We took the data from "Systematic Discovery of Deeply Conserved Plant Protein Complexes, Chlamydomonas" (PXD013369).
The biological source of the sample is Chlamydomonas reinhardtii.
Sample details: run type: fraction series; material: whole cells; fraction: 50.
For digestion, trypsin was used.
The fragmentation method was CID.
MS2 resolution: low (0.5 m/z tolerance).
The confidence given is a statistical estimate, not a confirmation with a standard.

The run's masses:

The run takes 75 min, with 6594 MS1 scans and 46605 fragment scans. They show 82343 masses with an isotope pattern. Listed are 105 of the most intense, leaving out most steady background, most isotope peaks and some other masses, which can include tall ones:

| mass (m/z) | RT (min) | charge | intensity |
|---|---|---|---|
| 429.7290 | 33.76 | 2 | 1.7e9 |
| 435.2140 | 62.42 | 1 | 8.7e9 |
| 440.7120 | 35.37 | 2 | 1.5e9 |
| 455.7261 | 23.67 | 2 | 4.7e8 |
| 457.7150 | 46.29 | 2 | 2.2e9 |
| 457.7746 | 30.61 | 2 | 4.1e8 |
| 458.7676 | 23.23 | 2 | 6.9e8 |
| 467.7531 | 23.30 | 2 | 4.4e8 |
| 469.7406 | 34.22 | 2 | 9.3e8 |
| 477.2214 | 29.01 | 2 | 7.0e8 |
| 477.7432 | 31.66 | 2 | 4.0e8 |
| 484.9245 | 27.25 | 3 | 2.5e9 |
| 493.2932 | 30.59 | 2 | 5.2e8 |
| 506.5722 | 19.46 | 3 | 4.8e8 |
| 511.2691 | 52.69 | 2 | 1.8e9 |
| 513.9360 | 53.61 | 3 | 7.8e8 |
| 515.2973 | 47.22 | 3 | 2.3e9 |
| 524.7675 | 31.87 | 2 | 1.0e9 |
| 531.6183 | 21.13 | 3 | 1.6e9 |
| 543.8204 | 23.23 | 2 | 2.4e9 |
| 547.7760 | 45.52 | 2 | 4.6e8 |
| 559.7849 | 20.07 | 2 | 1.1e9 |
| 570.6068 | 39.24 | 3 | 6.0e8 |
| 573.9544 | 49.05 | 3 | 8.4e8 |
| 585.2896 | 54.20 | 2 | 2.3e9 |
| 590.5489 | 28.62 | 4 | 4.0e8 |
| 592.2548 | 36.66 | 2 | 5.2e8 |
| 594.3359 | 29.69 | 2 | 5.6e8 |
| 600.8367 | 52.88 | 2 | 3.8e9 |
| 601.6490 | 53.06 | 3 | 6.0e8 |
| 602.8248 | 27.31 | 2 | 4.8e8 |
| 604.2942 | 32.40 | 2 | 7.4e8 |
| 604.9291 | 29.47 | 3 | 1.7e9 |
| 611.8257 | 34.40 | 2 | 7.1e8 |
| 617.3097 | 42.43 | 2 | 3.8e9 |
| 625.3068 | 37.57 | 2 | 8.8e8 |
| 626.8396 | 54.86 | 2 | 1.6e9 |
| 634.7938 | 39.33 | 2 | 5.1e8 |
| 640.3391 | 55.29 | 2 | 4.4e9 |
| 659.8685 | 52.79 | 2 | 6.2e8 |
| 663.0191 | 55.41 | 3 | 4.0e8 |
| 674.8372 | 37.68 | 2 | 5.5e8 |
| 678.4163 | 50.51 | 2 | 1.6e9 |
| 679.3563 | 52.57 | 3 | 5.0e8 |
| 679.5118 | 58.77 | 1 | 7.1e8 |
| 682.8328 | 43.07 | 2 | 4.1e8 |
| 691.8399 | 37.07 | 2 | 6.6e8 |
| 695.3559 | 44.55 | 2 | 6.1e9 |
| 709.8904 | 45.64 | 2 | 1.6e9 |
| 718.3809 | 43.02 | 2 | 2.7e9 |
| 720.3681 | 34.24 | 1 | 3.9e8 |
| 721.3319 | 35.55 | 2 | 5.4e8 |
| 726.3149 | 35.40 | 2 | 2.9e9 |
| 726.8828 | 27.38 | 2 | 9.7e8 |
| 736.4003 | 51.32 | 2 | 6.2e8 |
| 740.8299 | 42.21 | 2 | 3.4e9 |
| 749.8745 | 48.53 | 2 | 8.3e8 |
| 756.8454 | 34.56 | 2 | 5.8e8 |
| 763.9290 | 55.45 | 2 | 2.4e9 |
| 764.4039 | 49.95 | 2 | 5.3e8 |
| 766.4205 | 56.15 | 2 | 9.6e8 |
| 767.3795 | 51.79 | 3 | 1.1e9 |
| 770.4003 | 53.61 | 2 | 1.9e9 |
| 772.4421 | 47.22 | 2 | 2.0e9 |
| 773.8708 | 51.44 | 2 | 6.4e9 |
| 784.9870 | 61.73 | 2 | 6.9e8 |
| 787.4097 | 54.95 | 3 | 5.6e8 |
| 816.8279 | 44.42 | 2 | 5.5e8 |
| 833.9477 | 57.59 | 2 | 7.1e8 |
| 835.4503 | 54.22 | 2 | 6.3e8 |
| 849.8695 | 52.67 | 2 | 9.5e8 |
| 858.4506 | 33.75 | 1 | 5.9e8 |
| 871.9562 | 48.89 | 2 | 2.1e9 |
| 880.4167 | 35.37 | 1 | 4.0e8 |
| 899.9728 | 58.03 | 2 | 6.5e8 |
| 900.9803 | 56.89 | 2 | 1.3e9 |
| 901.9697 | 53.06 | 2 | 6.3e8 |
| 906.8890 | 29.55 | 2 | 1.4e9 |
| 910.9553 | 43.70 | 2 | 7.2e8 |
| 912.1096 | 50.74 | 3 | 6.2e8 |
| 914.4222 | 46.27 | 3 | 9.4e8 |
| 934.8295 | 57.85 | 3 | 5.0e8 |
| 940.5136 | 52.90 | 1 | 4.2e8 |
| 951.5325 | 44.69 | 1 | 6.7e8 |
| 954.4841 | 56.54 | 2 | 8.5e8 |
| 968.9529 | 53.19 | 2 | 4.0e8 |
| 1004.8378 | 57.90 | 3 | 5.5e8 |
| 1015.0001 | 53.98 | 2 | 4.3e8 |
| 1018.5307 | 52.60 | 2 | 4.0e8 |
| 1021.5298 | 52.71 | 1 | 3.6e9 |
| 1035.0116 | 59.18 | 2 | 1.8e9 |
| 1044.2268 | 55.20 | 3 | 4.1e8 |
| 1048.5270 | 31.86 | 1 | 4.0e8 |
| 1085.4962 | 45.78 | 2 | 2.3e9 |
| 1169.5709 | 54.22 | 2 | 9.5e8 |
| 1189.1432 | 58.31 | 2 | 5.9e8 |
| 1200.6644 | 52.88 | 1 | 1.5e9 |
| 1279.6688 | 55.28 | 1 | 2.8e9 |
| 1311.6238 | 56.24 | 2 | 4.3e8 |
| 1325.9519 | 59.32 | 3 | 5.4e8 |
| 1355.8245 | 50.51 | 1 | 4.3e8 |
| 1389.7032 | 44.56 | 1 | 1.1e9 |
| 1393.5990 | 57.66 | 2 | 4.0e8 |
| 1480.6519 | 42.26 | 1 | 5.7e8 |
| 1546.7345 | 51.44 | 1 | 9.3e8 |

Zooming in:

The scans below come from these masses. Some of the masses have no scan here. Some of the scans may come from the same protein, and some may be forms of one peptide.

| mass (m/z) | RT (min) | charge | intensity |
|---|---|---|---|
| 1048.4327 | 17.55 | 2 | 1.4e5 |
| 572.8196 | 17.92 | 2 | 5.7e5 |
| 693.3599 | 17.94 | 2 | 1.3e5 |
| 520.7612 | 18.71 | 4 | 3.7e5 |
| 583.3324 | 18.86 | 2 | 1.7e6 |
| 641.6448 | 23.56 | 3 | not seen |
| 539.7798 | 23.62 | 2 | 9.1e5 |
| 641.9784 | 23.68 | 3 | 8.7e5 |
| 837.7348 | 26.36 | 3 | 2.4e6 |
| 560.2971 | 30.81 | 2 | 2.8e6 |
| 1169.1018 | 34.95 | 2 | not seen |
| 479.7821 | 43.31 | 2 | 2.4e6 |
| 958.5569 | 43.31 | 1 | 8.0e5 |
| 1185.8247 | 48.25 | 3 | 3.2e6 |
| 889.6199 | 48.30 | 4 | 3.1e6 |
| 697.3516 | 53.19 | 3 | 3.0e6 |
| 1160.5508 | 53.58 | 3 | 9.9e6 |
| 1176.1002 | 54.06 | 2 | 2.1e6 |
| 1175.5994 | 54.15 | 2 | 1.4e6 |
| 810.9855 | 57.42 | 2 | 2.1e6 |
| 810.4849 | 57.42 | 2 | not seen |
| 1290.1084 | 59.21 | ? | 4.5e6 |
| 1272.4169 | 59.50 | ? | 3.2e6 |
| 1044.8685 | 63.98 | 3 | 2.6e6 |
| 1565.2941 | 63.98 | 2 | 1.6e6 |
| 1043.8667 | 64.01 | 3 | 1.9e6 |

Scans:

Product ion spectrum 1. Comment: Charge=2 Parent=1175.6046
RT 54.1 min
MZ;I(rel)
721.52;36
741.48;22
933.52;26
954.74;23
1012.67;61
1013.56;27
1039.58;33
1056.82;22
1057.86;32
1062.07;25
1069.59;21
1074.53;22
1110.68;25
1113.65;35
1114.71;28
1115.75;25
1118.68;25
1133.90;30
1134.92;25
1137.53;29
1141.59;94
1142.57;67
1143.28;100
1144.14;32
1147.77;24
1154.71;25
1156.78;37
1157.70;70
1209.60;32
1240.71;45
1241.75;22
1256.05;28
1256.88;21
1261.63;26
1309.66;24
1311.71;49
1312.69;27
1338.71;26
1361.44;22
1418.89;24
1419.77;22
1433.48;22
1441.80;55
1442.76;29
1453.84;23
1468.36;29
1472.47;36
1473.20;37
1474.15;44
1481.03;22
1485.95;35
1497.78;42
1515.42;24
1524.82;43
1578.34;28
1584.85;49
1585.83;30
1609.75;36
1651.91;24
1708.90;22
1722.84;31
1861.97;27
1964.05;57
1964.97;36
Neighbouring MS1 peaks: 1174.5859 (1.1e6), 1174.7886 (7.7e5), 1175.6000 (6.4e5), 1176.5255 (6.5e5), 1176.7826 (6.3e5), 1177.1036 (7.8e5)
Peptide matches:
#1 VLIYGGYSGEAVEGDVLQIDPR	99%
Source protein: Galactose oxidase (CHLRE_16g685500v5, A0A2K3CUS2)
Assignments:
ion	m/z
y6	741.48
y9	1012.67
y10	1141.59
y11	1240.71
y12	1311.71
y14	1497.78
y15	1584.85
y18	1861.97
y20++	1069.59
b10	1039.58
b11	1110.68
b12	1209.60
b13	1338.71
b16	1609.75
b17	1722.84
b19	1964.05
y9 isotope	1013.56
y10 isotope	1142.57
y11 isotope	1241.75
y12 isotope	1312.69
y15 isotope	1585.83
b19 isotope	1964.97

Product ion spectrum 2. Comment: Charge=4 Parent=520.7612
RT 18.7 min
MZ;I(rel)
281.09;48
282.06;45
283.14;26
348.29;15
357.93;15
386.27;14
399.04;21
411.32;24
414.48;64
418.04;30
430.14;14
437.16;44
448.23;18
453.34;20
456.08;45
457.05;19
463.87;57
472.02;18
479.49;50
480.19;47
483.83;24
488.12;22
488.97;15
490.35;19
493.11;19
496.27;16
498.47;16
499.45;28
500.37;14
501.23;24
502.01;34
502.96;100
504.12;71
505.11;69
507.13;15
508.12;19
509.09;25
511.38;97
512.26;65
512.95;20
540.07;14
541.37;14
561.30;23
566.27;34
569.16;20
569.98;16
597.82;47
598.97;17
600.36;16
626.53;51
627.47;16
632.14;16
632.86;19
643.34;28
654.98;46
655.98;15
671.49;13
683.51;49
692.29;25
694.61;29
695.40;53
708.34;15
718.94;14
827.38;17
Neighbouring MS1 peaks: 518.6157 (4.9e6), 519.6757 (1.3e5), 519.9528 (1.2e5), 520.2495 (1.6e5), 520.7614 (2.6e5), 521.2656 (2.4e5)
Peptide matches:
#1 LASELEAGGGGGGGDVASPGHKR picked at isotope +1	90%
Source protein: Uncharacterized protein (CHLRE_19g750147v5, A0A2K3CNC6)
Assignments:
ion	m/z
y13++	597.82
y14++	626.53
y15++	654.98
y15+++	437.16
y16++	683.51
y16+++	456.08
y17++	718.94
b6	643.34
b11++	472.02
b5-H2O	496.27

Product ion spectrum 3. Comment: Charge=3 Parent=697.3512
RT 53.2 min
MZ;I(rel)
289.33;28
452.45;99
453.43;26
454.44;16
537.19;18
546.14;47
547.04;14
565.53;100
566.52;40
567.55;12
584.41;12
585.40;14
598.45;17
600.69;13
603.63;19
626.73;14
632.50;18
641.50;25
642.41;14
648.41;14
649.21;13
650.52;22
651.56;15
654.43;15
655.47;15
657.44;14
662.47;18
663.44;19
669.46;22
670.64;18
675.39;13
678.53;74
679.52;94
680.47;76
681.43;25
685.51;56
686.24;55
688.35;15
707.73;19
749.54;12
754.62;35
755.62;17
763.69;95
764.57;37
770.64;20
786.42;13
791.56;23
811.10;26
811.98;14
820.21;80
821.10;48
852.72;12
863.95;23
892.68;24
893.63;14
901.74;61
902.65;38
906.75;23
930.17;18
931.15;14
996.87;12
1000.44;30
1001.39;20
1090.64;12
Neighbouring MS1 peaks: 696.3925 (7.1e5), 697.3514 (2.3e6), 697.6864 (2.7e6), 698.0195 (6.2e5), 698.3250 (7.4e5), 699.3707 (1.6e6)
Peptide matches:
#1 EMHTGVMVDPTTLLIYGGR	99%
Source protein: Galactose oxidase (CHLRE_16g685500v5, A0A2K3CUS2)
Assignments:
ion	m/z
y3	289.33
y4	452.45
y5	565.53
y6	678.53
y7	791.56
y8	892.68
y10	1090.64
y10++	546.14
y11++	603.63
b6	655.47
b7	786.42
b9	1000.44
b12++	650.52
b14++	763.69
b15++	820.21
b16++	901.74
b17++	930.17
b14-H2O++	754.62
y4 isotope	453.43
y5 isotope	566.52
y8 isotope	893.63
b9 isotope	1001.39

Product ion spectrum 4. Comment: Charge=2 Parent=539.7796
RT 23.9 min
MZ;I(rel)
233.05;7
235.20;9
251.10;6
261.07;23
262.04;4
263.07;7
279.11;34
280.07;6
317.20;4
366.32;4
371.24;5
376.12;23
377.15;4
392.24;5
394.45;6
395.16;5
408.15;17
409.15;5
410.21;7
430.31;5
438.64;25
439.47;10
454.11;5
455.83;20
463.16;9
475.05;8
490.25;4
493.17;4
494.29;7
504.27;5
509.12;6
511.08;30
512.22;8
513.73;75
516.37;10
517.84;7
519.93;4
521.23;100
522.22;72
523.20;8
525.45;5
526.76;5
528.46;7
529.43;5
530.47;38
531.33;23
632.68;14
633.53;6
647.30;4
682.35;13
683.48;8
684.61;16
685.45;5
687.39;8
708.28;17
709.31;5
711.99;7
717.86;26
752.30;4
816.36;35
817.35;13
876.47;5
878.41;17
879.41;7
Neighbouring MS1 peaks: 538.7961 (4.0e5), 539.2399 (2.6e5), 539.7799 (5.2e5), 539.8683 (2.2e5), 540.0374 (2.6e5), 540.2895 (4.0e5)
Peptide matches:
#1 YVEEQLAAR	98%
Source protein: Uncharacterized protein (CHLRE_10g423350v5, A8ICG2)
Assignments:
ion	m/z
y3	317.20
y4	430.31
y6	687.39
y7	816.36
b2	263.07
b3	392.24
b4	521.23
a2	235.20
parent-H2O++	530.47
y7 isotope	817.35

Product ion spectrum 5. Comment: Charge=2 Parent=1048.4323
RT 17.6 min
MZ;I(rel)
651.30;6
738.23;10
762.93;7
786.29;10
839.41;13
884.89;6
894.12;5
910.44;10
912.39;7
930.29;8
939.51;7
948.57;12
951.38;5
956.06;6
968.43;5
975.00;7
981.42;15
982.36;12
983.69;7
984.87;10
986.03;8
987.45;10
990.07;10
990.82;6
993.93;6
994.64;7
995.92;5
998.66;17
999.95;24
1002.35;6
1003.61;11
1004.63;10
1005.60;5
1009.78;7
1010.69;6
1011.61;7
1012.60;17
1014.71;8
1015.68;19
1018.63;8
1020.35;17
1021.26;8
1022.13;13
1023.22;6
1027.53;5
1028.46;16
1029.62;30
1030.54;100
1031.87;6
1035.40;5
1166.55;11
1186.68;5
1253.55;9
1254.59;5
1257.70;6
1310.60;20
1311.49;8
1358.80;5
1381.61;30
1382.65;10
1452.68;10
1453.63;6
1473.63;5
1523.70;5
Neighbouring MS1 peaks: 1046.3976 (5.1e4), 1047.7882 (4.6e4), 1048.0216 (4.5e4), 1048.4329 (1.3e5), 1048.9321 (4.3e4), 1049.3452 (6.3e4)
Peptide matches:
#1 AEEGADAAAGSGGAAATSSGGDC[+57.0215]R	99%
Source protein: Galactose oxidase (CHLRE_16g685500v5, A0A2K3CUS2)
Assignments:
ion	m/z
y6	651.30
y7	738.23
y8	839.41
y9	910.44
y10	981.42
y13	1166.55
y14	1253.55
y15	1310.60
y16	1381.61
y17	1452.68
y18	1523.70
y22++	948.57
b9	786.29
b11	930.29
b12	987.45
b15	1186.68
b16	1257.70
y11-NH3	1035.40
b11-H2O	912.39
y10 isotope	982.36
y14 isotope	1254.59
y15 isotope	1311.49
y16 isotope	1382.65
y17 isotope	1453.63

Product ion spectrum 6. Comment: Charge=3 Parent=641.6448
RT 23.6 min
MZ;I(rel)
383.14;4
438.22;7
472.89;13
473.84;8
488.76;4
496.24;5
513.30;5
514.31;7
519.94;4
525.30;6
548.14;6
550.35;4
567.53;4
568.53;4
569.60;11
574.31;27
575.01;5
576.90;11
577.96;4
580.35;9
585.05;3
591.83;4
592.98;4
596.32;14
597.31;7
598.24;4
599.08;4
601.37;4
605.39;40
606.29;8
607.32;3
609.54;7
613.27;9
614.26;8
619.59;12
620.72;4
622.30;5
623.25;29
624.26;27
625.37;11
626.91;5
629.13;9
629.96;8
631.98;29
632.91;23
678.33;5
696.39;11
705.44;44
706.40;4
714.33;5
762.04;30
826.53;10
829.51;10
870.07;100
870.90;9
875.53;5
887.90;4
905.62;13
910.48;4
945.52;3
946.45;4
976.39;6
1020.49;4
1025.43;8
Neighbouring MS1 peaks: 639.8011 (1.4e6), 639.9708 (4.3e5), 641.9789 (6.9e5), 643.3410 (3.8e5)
Peptide matches:
#1 LASELEAGGGGGGGDVASPGHK	99%
Source protein: Uncharacterized protein (CHLRE_19g750147v5, A0A2K3CNC6)
Assignments:
ion	m/z
y4	438.22
y5	525.30
y6	596.32
y14++	576.90
y15++	605.39
y17++	705.44
y18++	762.04
y19++	826.53
y20++	870.07
y20+++	580.35
y21++	905.62
b5	514.31
b7	714.33
y16-H2O++	631.98
b5-H2O	496.24
b7-H2O or y17-H2O++	696.39
y6 isotope	597.31

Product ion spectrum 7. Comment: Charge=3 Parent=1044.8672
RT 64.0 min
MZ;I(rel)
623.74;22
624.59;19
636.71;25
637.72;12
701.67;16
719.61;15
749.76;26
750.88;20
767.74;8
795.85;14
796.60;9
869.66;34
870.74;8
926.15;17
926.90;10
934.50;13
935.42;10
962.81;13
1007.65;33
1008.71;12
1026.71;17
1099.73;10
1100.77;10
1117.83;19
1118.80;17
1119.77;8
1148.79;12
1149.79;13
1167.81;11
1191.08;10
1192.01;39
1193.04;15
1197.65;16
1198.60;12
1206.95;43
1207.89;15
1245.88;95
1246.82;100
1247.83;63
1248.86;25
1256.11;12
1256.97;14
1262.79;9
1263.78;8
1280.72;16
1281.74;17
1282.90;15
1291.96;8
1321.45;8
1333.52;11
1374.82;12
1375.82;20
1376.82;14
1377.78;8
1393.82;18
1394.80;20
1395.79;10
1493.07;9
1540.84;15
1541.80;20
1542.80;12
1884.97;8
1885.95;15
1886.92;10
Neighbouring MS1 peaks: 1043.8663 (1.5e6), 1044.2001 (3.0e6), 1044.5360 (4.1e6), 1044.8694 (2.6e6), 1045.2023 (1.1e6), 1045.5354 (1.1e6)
Peptide matches:
#1 SGATMTAVGDLLYLFGGTEPVSNVIFN[+0.9840]DIK picked at isotope +2	45%
#2 SGATMTAVGDLLYLFGGTEPVSN[+0.9840]VIFNDIK picked at isotope +2	40%
Source protein: Galactose oxidase (CHLRE_16g685500v5, A0A2K3CUS2)
Assignments, assuming the first:
ion	m/z
y10	1149.79
y11	1246.82
y12	1375.82
y14++	767.74
y16++	869.66
y17++	926.15
y18++	1007.65
y22++	1206.95
y24++	1291.96
b13	1280.72
b14	1393.82
b15	1540.84
b19	1884.97
b24++	1191.08
b26++	1321.45
b29++	1493.07
b12-H2O	1099.73
b13-H2O	1262.79
b13-H2O isotope	1263.78
y12 isotope	1376.82
b14 isotope	1394.80

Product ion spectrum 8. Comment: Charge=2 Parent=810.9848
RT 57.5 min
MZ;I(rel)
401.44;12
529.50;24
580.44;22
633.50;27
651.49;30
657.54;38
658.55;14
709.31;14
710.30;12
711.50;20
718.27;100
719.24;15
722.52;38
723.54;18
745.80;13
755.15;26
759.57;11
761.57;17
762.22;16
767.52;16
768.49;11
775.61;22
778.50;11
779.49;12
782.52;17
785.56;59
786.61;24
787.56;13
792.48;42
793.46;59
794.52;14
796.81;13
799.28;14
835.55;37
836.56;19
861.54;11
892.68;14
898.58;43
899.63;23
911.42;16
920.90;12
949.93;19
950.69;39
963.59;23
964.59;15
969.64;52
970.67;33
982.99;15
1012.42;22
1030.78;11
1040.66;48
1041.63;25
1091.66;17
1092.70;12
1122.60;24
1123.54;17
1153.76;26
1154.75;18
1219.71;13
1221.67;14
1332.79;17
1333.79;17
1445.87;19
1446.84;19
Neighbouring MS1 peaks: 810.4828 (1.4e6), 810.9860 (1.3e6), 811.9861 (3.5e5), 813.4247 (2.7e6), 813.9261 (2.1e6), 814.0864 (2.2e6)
Peptide matches:
#1 GQPALLAALQQQLLR picked at isotope +1	99%
Source protein: Uncharacterized protein (CHLRE_19g750147v5, A0A2K3CNC6)
Assignments:
ion	m/z
y3	401.44
y4	529.50
y5	657.54
y6	785.56
y7	898.58
y8	969.64
y9	1040.66
y10	1153.76
y13++	718.27
b6	580.44
b7	651.49
b8	722.52
b9	835.55
b10	963.59
b11	1091.66
b12	1219.71
b13	1332.79
b14	1445.87
y6-H2O	767.52
b7-H2O	633.50
y5 isotope	658.55
b8 isotope	723.54
y6 isotope	786.61
b9 isotope	836.56
y7 isotope	899.63
b10 isotope	964.59
y8 isotope	970.67
y9 isotope	1041.63
b11 isotope	1092.70
y10 isotope	1154.75
b13 isotope	1333.79
b14 isotope	1446.84

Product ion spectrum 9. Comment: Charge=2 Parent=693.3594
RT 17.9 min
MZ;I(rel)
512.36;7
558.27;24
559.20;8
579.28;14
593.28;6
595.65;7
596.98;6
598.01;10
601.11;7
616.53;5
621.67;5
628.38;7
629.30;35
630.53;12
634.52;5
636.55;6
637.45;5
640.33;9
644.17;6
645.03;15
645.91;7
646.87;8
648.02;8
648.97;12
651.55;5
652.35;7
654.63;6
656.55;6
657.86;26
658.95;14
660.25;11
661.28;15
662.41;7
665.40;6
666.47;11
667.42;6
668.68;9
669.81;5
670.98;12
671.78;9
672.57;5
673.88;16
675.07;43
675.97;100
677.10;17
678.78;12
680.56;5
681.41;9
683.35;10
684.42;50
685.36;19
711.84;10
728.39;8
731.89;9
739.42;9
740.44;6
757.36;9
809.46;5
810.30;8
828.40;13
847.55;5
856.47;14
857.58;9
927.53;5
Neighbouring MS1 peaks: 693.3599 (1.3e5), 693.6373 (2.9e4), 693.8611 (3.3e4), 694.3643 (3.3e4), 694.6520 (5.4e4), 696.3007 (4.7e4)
Peptide matches:
#1 SAAAGTAGAVAPASAGR	85%
Source protein: Uncharacterized protein (CHLRE_19g750147v5, A0A2K3CNC6)
Assignments:
ion	m/z
y6	558.27
y7	629.30
y8	728.39
y10	856.47
y11	927.53
b10	757.36
b11	828.40
b9-H2O	640.33
b10-H2O	739.42
b11-H2O	810.30
parent-H2O++	684.42
y6 isotope	559.20
b10-H2O isotope	740.44
y10 isotope	857.58

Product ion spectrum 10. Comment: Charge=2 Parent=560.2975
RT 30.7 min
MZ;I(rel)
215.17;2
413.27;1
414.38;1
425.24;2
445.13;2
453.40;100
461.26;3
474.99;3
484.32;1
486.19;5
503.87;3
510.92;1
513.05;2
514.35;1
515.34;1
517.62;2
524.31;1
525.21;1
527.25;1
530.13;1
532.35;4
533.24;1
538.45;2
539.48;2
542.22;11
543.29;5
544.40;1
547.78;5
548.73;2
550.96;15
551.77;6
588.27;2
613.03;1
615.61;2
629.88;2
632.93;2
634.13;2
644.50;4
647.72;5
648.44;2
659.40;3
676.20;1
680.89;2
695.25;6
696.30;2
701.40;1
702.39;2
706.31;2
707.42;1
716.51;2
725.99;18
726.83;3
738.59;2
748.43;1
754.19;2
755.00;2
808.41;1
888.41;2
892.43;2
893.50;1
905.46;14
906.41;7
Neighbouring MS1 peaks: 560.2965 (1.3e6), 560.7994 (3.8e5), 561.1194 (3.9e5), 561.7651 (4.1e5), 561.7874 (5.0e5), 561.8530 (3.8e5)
Peptide matches:
#1 ITPLYAPGC[+57.0215]K	99%
Source protein: Galactose oxidase (CHLRE_16g685500v5, A0A2K3CUS2)
Assignments:
ion	m/z
y4	461.26
y5	532.35
y6	695.25
y8	905.46
y8++	453.40
y9++	503.87
b5	588.27
b6	659.40
b7-H2O	738.59
parent-H2O++	550.96
y5 isotope	533.24
y6 isotope	696.30
y8 isotope	906.41

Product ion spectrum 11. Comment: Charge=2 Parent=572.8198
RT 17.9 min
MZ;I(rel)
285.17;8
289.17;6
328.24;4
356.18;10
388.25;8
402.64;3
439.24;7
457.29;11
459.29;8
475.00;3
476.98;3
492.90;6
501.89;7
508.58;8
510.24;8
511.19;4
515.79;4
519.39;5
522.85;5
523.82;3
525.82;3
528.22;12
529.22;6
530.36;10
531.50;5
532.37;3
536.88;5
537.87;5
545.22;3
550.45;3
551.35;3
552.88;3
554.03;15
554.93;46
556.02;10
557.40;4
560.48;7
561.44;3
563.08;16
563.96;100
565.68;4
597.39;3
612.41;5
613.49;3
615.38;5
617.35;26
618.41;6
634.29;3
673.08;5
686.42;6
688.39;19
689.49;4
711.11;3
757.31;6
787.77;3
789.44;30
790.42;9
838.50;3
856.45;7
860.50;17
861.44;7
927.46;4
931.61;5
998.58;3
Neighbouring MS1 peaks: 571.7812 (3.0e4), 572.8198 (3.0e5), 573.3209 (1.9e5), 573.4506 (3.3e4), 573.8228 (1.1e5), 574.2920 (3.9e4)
Peptide matches:
#1 AAAAATASAAVAAK	99%
Source protein: Uncharacterized protein (CHLRE_19g750147v5, A0A2K3CNC6)
Assignments:
ion	m/z
y3	289.17
y4	388.25
y5	459.29
y6	530.36
y7	617.35
y8	688.39
y9	789.44
y10	860.50
y11	931.61
b4	285.17
b5	356.18
b6	457.29
b7	528.22
b8	615.38
b9	686.42
b10	757.31
b11	856.45
b12	927.46
b13	998.58
b6-H2O	439.24
b7-H2O	510.24
b8-H2O	597.39
b11-H2O	838.50
a5	328.24
parent-H2O++	563.96
b7-H2O isotope	511.19
y7 isotope	618.41
y8 isotope	689.49
y9 isotope	790.42
y10 isotope	861.44

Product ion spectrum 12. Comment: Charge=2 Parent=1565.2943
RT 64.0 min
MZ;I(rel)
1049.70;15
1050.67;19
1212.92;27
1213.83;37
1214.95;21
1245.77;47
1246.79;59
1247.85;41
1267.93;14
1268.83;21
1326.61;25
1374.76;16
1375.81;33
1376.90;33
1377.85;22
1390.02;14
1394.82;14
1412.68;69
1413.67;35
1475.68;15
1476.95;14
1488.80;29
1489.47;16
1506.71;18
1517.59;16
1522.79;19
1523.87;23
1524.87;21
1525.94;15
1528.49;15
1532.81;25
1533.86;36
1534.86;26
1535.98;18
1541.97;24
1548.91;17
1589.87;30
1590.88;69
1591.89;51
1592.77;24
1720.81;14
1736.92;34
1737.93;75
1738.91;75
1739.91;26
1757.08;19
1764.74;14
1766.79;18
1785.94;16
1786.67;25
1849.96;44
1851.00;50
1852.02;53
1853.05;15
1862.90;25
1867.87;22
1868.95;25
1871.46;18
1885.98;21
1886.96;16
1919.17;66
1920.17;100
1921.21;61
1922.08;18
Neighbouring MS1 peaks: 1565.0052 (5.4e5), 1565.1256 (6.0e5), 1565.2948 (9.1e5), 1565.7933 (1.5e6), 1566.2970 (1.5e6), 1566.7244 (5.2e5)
Peptide matches:
#1 SGATMTAVGDLLYLFGGTEPVSNVIFNDIK	90%
Source protein: Galactose oxidase (CHLRE_16g685500v5, A0A2K3CUS2)
Assignments:
ion	m/z
y9	1049.70
y11	1245.77
y12	1374.76
y13	1475.68
y14	1532.81
y15	1589.87
y16	1736.92
y17	1849.96
b14-H2O	1375.81
b15-H2O	1522.79
b18-H2O	1737.93
b14-H2O isotope	1376.90
b18-H2O isotope	1738.91
y17 isotope	1851.00

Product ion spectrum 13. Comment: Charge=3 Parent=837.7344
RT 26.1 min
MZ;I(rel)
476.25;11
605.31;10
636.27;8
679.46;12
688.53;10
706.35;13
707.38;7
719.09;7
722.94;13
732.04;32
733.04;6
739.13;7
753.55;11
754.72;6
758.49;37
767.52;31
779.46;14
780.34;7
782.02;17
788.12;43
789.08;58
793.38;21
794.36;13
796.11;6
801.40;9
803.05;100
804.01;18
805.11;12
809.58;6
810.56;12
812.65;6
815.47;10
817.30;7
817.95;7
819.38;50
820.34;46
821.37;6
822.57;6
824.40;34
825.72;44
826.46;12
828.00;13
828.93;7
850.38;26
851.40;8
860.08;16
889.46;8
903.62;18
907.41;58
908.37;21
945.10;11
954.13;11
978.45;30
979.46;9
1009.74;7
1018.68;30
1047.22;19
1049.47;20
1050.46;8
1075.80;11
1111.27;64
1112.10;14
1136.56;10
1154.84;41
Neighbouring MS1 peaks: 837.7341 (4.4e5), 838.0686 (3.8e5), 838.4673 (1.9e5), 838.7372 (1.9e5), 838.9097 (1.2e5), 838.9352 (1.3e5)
Peptide matches:
#1 C[+57.0215]AHSAVVVPGAPASASAAGGSTEGGASGK	99%
Source protein: Galactose oxidase (CHLRE_16g685500v5, A0A2K3CUS2)
Assignments:
ion	m/z
y6	476.25
y7	605.31
y8	706.35
y9	793.38
y10	850.38
y11	907.41
y14	1136.56
y20++	796.11
b8	824.40
b15++	688.53
b18++	803.05
b20++	860.08
b21++	903.62
b22++	954.13
b23++	1018.68
b24++	1047.22
b25++	1075.80
b26++	1111.27
b27++	1154.84
b15-H2O++	679.46
b19-H2O++	822.57
b22-H2O++	945.10
b16-H2O++ or y18-H2O++	722.94
b16++ or y18++	732.04
b17-H2O++ or y19-H2O++	758.49
y19++ or b17++	767.52
y12 or b10	978.45
y13 or b11	1049.47
y9 isotope	794.36
y10 isotope	851.40
y11 isotope	908.37

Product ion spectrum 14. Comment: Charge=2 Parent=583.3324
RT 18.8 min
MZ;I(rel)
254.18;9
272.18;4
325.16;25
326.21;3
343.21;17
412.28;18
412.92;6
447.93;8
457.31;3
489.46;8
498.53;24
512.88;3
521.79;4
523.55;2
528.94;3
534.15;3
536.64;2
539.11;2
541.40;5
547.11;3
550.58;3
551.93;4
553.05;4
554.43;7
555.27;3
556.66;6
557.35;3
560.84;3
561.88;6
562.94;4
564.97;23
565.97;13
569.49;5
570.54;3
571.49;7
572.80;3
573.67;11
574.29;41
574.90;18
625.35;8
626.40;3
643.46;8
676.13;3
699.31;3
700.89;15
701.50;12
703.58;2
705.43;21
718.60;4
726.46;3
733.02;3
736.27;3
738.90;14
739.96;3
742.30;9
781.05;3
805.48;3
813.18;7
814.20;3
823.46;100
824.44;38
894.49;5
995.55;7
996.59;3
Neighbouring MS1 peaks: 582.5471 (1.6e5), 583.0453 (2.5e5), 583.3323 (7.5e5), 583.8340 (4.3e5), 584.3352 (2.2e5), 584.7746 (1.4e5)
Peptide matches:
#1 AVTAPTPAPAAAK	99%
Source protein: Uncharacterized protein (CHLRE_19g750147v5, A0A2K3CNC6)
Assignments:
ion	m/z
y5	457.31
y7	625.35
y8	726.46
y9	823.46
y10	894.49
y11	995.55
y11++	498.53
b4	343.21
b6	541.40
y9-H2O	805.48
b3-H2O	254.18
b4-H2O	325.16
a5 or y9++	412.28
parent-H2O++	574.29
y7 isotope	626.40
y9 isotope	824.44
y11 isotope	996.59

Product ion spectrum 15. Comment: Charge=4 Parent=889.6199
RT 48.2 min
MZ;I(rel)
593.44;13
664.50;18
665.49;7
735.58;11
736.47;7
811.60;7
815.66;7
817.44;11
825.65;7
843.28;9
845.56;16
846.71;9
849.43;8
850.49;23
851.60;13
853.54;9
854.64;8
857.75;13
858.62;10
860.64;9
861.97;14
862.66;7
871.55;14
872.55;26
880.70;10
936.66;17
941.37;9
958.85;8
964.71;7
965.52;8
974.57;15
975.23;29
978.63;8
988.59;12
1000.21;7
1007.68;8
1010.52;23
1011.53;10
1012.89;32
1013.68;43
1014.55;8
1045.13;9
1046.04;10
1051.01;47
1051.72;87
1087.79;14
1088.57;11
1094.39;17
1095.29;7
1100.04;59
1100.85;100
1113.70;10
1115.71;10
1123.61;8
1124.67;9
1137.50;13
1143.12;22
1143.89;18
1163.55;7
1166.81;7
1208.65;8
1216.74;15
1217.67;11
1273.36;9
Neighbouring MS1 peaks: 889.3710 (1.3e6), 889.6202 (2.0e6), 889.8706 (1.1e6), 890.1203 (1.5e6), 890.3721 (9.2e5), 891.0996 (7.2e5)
Peptide matches:
#1 GAEFNDDEDDDTGPASYHHSDGVLC[+57.0215]DAALFDAK picked at isotope +1	90%
Source protein: Galactose oxidase (CHLRE_16g685500v5, A0A2K3CUS2)
Assignments:
ion	m/z
y5	593.44
y6	664.50
y7	735.58
y8	850.49
y9	1010.52
y10	1123.61
y20++	1087.79
y28+++	1012.89
y29+++	1051.01
y30+++	1100.04
y31+++	1143.12
b23++	1216.74
y6 isotope	665.49
y7 isotope	736.47
y8 isotope	851.60
y9 isotope	1011.53

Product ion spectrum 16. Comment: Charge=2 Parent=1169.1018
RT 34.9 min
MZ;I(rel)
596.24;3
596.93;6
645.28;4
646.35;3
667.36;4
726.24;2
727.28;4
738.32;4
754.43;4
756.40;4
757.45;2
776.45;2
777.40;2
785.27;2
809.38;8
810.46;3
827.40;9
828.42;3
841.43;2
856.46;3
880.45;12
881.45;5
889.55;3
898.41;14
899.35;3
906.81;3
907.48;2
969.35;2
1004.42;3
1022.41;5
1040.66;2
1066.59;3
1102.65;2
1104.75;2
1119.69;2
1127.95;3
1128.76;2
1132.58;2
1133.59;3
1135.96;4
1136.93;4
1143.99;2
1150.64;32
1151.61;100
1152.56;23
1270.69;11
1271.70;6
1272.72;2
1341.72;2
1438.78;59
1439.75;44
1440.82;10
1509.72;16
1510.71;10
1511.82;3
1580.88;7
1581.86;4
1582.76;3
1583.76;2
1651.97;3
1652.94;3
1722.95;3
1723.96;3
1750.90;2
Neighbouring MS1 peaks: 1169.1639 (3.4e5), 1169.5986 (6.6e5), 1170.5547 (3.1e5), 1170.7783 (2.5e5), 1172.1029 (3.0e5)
Peptide matches:
#1 TAGELAAAAAAPAPASSSSPAPAATAR picked at isotope +1	90%
Source protein: Uncharacterized protein (CHLRE_19g750147v5, A0A2K3CNC6)
Assignments:
ion	m/z
y8	754.43
y9	841.43
y12	1102.65
y14	1270.69
y15	1341.72
y16	1438.78
y17	1509.72
y18	1580.88
b9	756.40
b10	827.40
b11	898.41
b13	1066.59
b19	1582.76
b21	1750.90
b7-H2O	596.24
b8-H2O	667.36
b9-H2O	738.32
b10-H2O	809.38
b11-H2O	880.45
b9 isotope	757.45
b10-H2O isotope	810.46
b10 isotope	828.42
b11 isotope	899.35
y14 isotope	1271.70
y16 isotope	1439.75
y17 isotope	1510.71
y18 isotope	1581.86
b19 isotope	1583.76

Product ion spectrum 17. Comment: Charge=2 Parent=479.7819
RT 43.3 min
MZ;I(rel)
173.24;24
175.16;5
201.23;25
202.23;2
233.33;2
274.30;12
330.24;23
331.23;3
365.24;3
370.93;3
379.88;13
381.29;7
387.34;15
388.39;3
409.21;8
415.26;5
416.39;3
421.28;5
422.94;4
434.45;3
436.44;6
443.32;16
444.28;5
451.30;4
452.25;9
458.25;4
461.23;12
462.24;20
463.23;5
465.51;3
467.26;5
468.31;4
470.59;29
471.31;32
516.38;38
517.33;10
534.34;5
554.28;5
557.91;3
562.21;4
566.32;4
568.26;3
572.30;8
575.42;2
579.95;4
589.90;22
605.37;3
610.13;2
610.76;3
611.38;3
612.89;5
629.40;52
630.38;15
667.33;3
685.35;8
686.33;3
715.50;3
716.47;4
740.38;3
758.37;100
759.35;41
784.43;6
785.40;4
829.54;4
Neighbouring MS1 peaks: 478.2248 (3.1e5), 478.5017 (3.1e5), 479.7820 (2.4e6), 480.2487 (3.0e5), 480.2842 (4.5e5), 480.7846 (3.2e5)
Peptide matches:
#1 SLEIELVR	95%
Source protein: Galactose oxidase (CHLRE_16g685500v5, A0A2K3CUS2)
Assignments:
ion	m/z
y1	175.16
y2	274.30
y3	387.34
y4	516.38
y5	629.40
y6	758.37
y6++	379.88
b2	201.23
b3	330.24
b4	443.32
b5	572.30
b6	685.35
b7	784.43
y5-H2O	611.38
b5-H2O	554.28
b6-H2O	667.33
a2	173.24
parent-H2O++	470.59
y3 isotope	388.39
b4 isotope	444.28
y4 isotope	517.33
y5 isotope	630.38
b6 isotope	686.33
y6 isotope	759.35
b7 isotope	785.40

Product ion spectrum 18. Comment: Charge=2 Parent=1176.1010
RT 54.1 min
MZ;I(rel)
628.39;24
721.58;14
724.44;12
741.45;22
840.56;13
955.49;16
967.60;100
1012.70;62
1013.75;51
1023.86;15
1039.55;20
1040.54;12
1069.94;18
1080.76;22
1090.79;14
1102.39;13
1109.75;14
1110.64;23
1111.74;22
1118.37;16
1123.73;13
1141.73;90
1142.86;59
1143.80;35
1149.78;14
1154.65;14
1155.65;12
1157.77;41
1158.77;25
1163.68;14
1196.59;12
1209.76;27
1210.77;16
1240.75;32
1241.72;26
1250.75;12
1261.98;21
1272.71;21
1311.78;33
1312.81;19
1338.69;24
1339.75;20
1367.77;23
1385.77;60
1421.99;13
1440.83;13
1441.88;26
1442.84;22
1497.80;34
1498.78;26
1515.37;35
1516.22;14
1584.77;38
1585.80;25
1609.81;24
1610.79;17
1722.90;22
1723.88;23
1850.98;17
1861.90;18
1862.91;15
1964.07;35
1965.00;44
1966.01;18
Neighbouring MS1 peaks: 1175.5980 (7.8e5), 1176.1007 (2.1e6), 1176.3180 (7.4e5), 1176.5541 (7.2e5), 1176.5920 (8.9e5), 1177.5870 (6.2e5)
Peptide matches:
#1 VLIYGGYSGEAVEGDVLQIDPR picked at isotope +1	99%
Source protein: Galactose oxidase (CHLRE_16g685500v5, A0A2K3CUS2)
Assignments:
ion	m/z
y5	628.39
y6	741.45
y7	840.56
y8	955.49
y9	1012.70
y10	1141.73
y11	1240.75
y12	1311.78
y13	1440.83
y14	1497.80
y15	1584.77
y18	1861.90
b10	1039.55
b11	1110.64
b12	1209.76
b13	1338.69
b16	1609.81
b17	1722.90
b18	1850.98
b19	1964.07
y6-NH3	724.44
y10-H2O	1123.73
a14	1367.77
y9 isotope	1013.75
b10 isotope	1040.54
y10 isotope	1142.86
b12 isotope	1210.77
y11 isotope	1241.72
y12 isotope	1312.81
b13 isotope	1339.75
y14 isotope	1498.78
y15 isotope	1585.80
b16 isotope	1610.79
b17 isotope	1723.88
y18 isotope	1862.91
b19 isotope	1965.00

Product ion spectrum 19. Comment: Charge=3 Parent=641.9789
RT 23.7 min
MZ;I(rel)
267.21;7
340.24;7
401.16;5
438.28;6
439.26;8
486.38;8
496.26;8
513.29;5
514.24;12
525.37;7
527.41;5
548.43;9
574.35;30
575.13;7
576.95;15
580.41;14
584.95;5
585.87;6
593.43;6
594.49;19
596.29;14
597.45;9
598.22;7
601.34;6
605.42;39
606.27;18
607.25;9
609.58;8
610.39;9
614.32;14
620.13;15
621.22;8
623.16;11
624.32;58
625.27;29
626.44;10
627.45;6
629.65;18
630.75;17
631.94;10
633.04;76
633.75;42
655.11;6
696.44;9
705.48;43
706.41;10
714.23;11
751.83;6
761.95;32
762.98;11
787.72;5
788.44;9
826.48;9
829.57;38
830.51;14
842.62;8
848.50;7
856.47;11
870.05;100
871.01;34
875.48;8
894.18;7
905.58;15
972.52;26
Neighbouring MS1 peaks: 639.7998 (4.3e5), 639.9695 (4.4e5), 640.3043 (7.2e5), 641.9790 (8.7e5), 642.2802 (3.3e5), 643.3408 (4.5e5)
Peptide matches:
#1 LASELEAGGGGGGGDVASPGHK picked at isotope +1	99%
Source protein: Uncharacterized protein (CHLRE_19g750147v5, A0A2K3CNC6)
Assignments:
ion	m/z
y4	438.28
y5	525.37
y6	596.29
y14++	576.95
y15++	605.42
y17++	705.48
y18++	761.95
y19++	826.48
y20++	870.05
y20+++	580.41
y21++	905.58
b4	401.16
b5	514.24
b7	714.23
y2-NH3	267.21
b5-H2O	496.26
y13++ or b14-H2O++	548.43
b7-H2O or y17-H2O++	696.44

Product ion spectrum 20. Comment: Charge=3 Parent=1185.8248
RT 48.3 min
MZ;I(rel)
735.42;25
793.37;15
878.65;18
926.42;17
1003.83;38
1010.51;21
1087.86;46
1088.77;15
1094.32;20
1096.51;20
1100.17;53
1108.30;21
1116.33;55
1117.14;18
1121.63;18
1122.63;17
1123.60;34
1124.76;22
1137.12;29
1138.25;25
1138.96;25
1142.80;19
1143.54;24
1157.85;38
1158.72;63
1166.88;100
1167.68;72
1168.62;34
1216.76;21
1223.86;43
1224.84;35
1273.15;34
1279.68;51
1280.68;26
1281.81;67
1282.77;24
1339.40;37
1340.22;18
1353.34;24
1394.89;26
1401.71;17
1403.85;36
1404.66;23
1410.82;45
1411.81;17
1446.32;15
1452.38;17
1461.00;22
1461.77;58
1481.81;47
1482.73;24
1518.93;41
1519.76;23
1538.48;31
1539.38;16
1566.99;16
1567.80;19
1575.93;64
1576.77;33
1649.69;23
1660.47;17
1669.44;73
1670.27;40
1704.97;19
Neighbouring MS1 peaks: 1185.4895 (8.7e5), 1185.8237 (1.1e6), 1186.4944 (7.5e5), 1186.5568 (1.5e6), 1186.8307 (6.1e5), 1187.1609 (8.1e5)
Peptide matches:
#1 GAEFN[+0.9840]DDEDDDTGPASYHHSDGVLC[+57.0215]DAALFDAK	45%
#2 GAEFNDDEDDDTGPASYHHSDGVLC[+57.0215]DAALFDAK picked at isotope +1	40%
Source protein: Galactose oxidase (CHLRE_16g685500v5, A0A2K3CUS2)
Assignments, assuming the first:
ion	m/z
y7	735.42
y9	1010.51
y10	1123.60
y12	1279.68
y14	1481.81
y16++	878.65
y18++	1003.83
y20++	1087.86
y21++	1116.33
y22++	1166.88
y24++	1281.81
y25++	1339.40
y26++	1403.85
y27++	1461.00
y28++	1518.93
y30++	1649.69
y31+++	1143.54
b21++	1138.96
b29++	1538.48
y27-H2O++	1452.38
y13 or y26-H2O++	1394.89
y10 isotope	1124.76
y12 isotope	1280.68
y14 isotope	1482.73

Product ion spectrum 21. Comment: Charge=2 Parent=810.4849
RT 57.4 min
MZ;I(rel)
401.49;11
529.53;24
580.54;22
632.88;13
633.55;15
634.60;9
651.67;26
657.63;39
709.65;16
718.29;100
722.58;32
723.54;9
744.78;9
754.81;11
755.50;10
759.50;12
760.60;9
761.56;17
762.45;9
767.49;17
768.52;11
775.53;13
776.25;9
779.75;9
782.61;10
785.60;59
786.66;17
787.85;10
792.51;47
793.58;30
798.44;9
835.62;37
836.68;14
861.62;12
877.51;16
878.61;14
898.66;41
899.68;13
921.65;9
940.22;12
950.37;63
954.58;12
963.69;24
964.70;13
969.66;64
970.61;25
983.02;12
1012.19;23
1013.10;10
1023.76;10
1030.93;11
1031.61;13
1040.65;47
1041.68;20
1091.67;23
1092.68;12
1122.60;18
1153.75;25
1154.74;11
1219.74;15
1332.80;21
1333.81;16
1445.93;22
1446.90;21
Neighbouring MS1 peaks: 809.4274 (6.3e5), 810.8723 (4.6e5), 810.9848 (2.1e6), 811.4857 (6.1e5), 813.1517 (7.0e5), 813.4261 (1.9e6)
Peptide matches:
#1 GQPALLAALQQQLLR	99%
Source protein: Uncharacterized protein (CHLRE_19g750147v5, A0A2K3CNC6)
Assignments:
ion	m/z
y3	401.49
y4	529.53
y5	657.63
y6	785.60
y7	898.66
y8	969.66
y9	1040.65
y10	1153.75
y13++	718.29
b6	580.54
b7	651.67
b8	722.58
b9	835.62
b10	963.69
b11	1091.67
b12	1219.74
b13	1332.80
b14	1445.93
y6-H2O	767.49
y9-NH3	1023.76
b7-H2O	633.55
b8 isotope	723.54
y6 isotope	786.66
b9 isotope	836.68
y7 isotope	899.68
b10 isotope	964.70
y8 isotope	970.61
y9 isotope	1041.68
b11 isotope	1092.68
y10 isotope	1154.74
b13 isotope	1333.81
b14 isotope	1446.90

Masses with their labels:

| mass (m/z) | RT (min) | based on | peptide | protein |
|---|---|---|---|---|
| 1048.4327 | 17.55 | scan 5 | AEEGADAAAGSGGAAATSSGGDC[+57.0215]R | Galactose oxidase (A0A2K3CUS2) |
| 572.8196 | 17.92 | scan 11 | AAAAATASAAVAAK | Uncharacterized protein (A0A2K3CNC6) |
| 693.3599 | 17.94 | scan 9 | SAAAGTAGAVAPASAGR | Uncharacterized protein (A0A2K3CNC6) |
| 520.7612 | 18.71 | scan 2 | LASELEAGGGGGGGDVASPGHKR picked at isotope +1 | Uncharacterized protein (A0A2K3CNC6) |
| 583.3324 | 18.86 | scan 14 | AVTAPTPAPAAAK | Uncharacterized protein (A0A2K3CNC6) |
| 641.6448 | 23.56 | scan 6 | LASELEAGGGGGGGDVASPGHK | Uncharacterized protein (A0A2K3CNC6) |
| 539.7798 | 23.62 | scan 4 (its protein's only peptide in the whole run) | YVEEQLAAR | Uncharacterized protein (A8ICG2) (rests on one peptide) |
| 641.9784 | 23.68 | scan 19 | LASELEAGGGGGGGDVASPGHK picked at isotope +1 | Uncharacterized protein (A0A2K3CNC6) |
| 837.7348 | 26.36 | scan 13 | C[+57.0215]AHSAVVVPGAPASASAAGGSTEGGASGK | Galactose oxidase (A0A2K3CUS2) |
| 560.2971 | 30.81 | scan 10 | ITPLYAPGC[+57.0215]K | Galactose oxidase (A0A2K3CUS2) |
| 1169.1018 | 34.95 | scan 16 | TAGELAAAAAAPAPASSSSPAPAATAR picked at isotope +1 | Uncharacterized protein (A0A2K3CNC6) |
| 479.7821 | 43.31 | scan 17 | SLEIELVR | Galactose oxidase (A0A2K3CUS2) |
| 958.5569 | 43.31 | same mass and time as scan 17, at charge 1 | SLEIELVR | Galactose oxidase (A0A2K3CUS2) |
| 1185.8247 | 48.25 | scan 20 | GAEFN[+0.9840]DDEDDDTGPASYHHSDGVLC[+57.0215]DAALFDAK (uncertain) | Galactose oxidase (A0A2K3CUS2) |
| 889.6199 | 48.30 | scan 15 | GAEFNDDEDDDTGPASYHHSDGVLC[+57.0215]DAALFDAK picked at isotope +1 | Galactose oxidase (A0A2K3CUS2) |
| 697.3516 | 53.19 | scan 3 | EMHTGVMVDPTTLLIYGGR | Galactose oxidase (A0A2K3CUS2) |
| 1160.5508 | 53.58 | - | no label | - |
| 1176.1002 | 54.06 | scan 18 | VLIYGGYSGEAVEGDVLQIDPR picked at isotope +1 | Galactose oxidase (A0A2K3CUS2) |
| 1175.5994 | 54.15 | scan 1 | VLIYGGYSGEAVEGDVLQIDPR | Galactose oxidase (A0A2K3CUS2) |
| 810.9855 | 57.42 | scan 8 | GQPALLAALQQQLLR picked at isotope +1 | Uncharacterized protein (A0A2K3CNC6) |
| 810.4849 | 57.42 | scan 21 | GQPALLAALQQQLLR | Uncharacterized protein (A0A2K3CNC6) |
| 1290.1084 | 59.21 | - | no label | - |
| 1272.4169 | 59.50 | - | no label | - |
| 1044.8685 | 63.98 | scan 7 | SGATMTAVGDLLYLFGGTEPVSNVIFN[+0.9840]DIK picked at isotope +2 (uncertain) | Galactose oxidase (A0A2K3CUS2) |
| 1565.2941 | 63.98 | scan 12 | SGATMTAVGDLLYLFGGTEPVSNVIFNDIK | Galactose oxidase (A0A2K3CUS2) |
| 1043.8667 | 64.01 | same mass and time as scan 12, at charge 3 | SGATMTAVGDLLYLFGGTEPVSNVIFNDIK | Galactose oxidase (A0A2K3CUS2) |

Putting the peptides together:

- Scans 1, 3, 5, 7, 10, 12, 13, 15, 17, 18 and 20: 8 peptides of Galactose oxidase (CHLRE_16g685500v5, A0A2K3CUS2). These scans cover residues 59-68, 73-102, 176-227 and 242-324 of its 382 residues.
- Scans 2, 6, 8, 9, 11, 14, 16, 19 and 21: 7 peptides of Uncharacterized protein (CHLRE_19g750147v5, A0A2K3CNC6). These scans cover residues 52-64, 113-129, 142-155, 365-379, 408-430 and 524-550 of its 708 residues.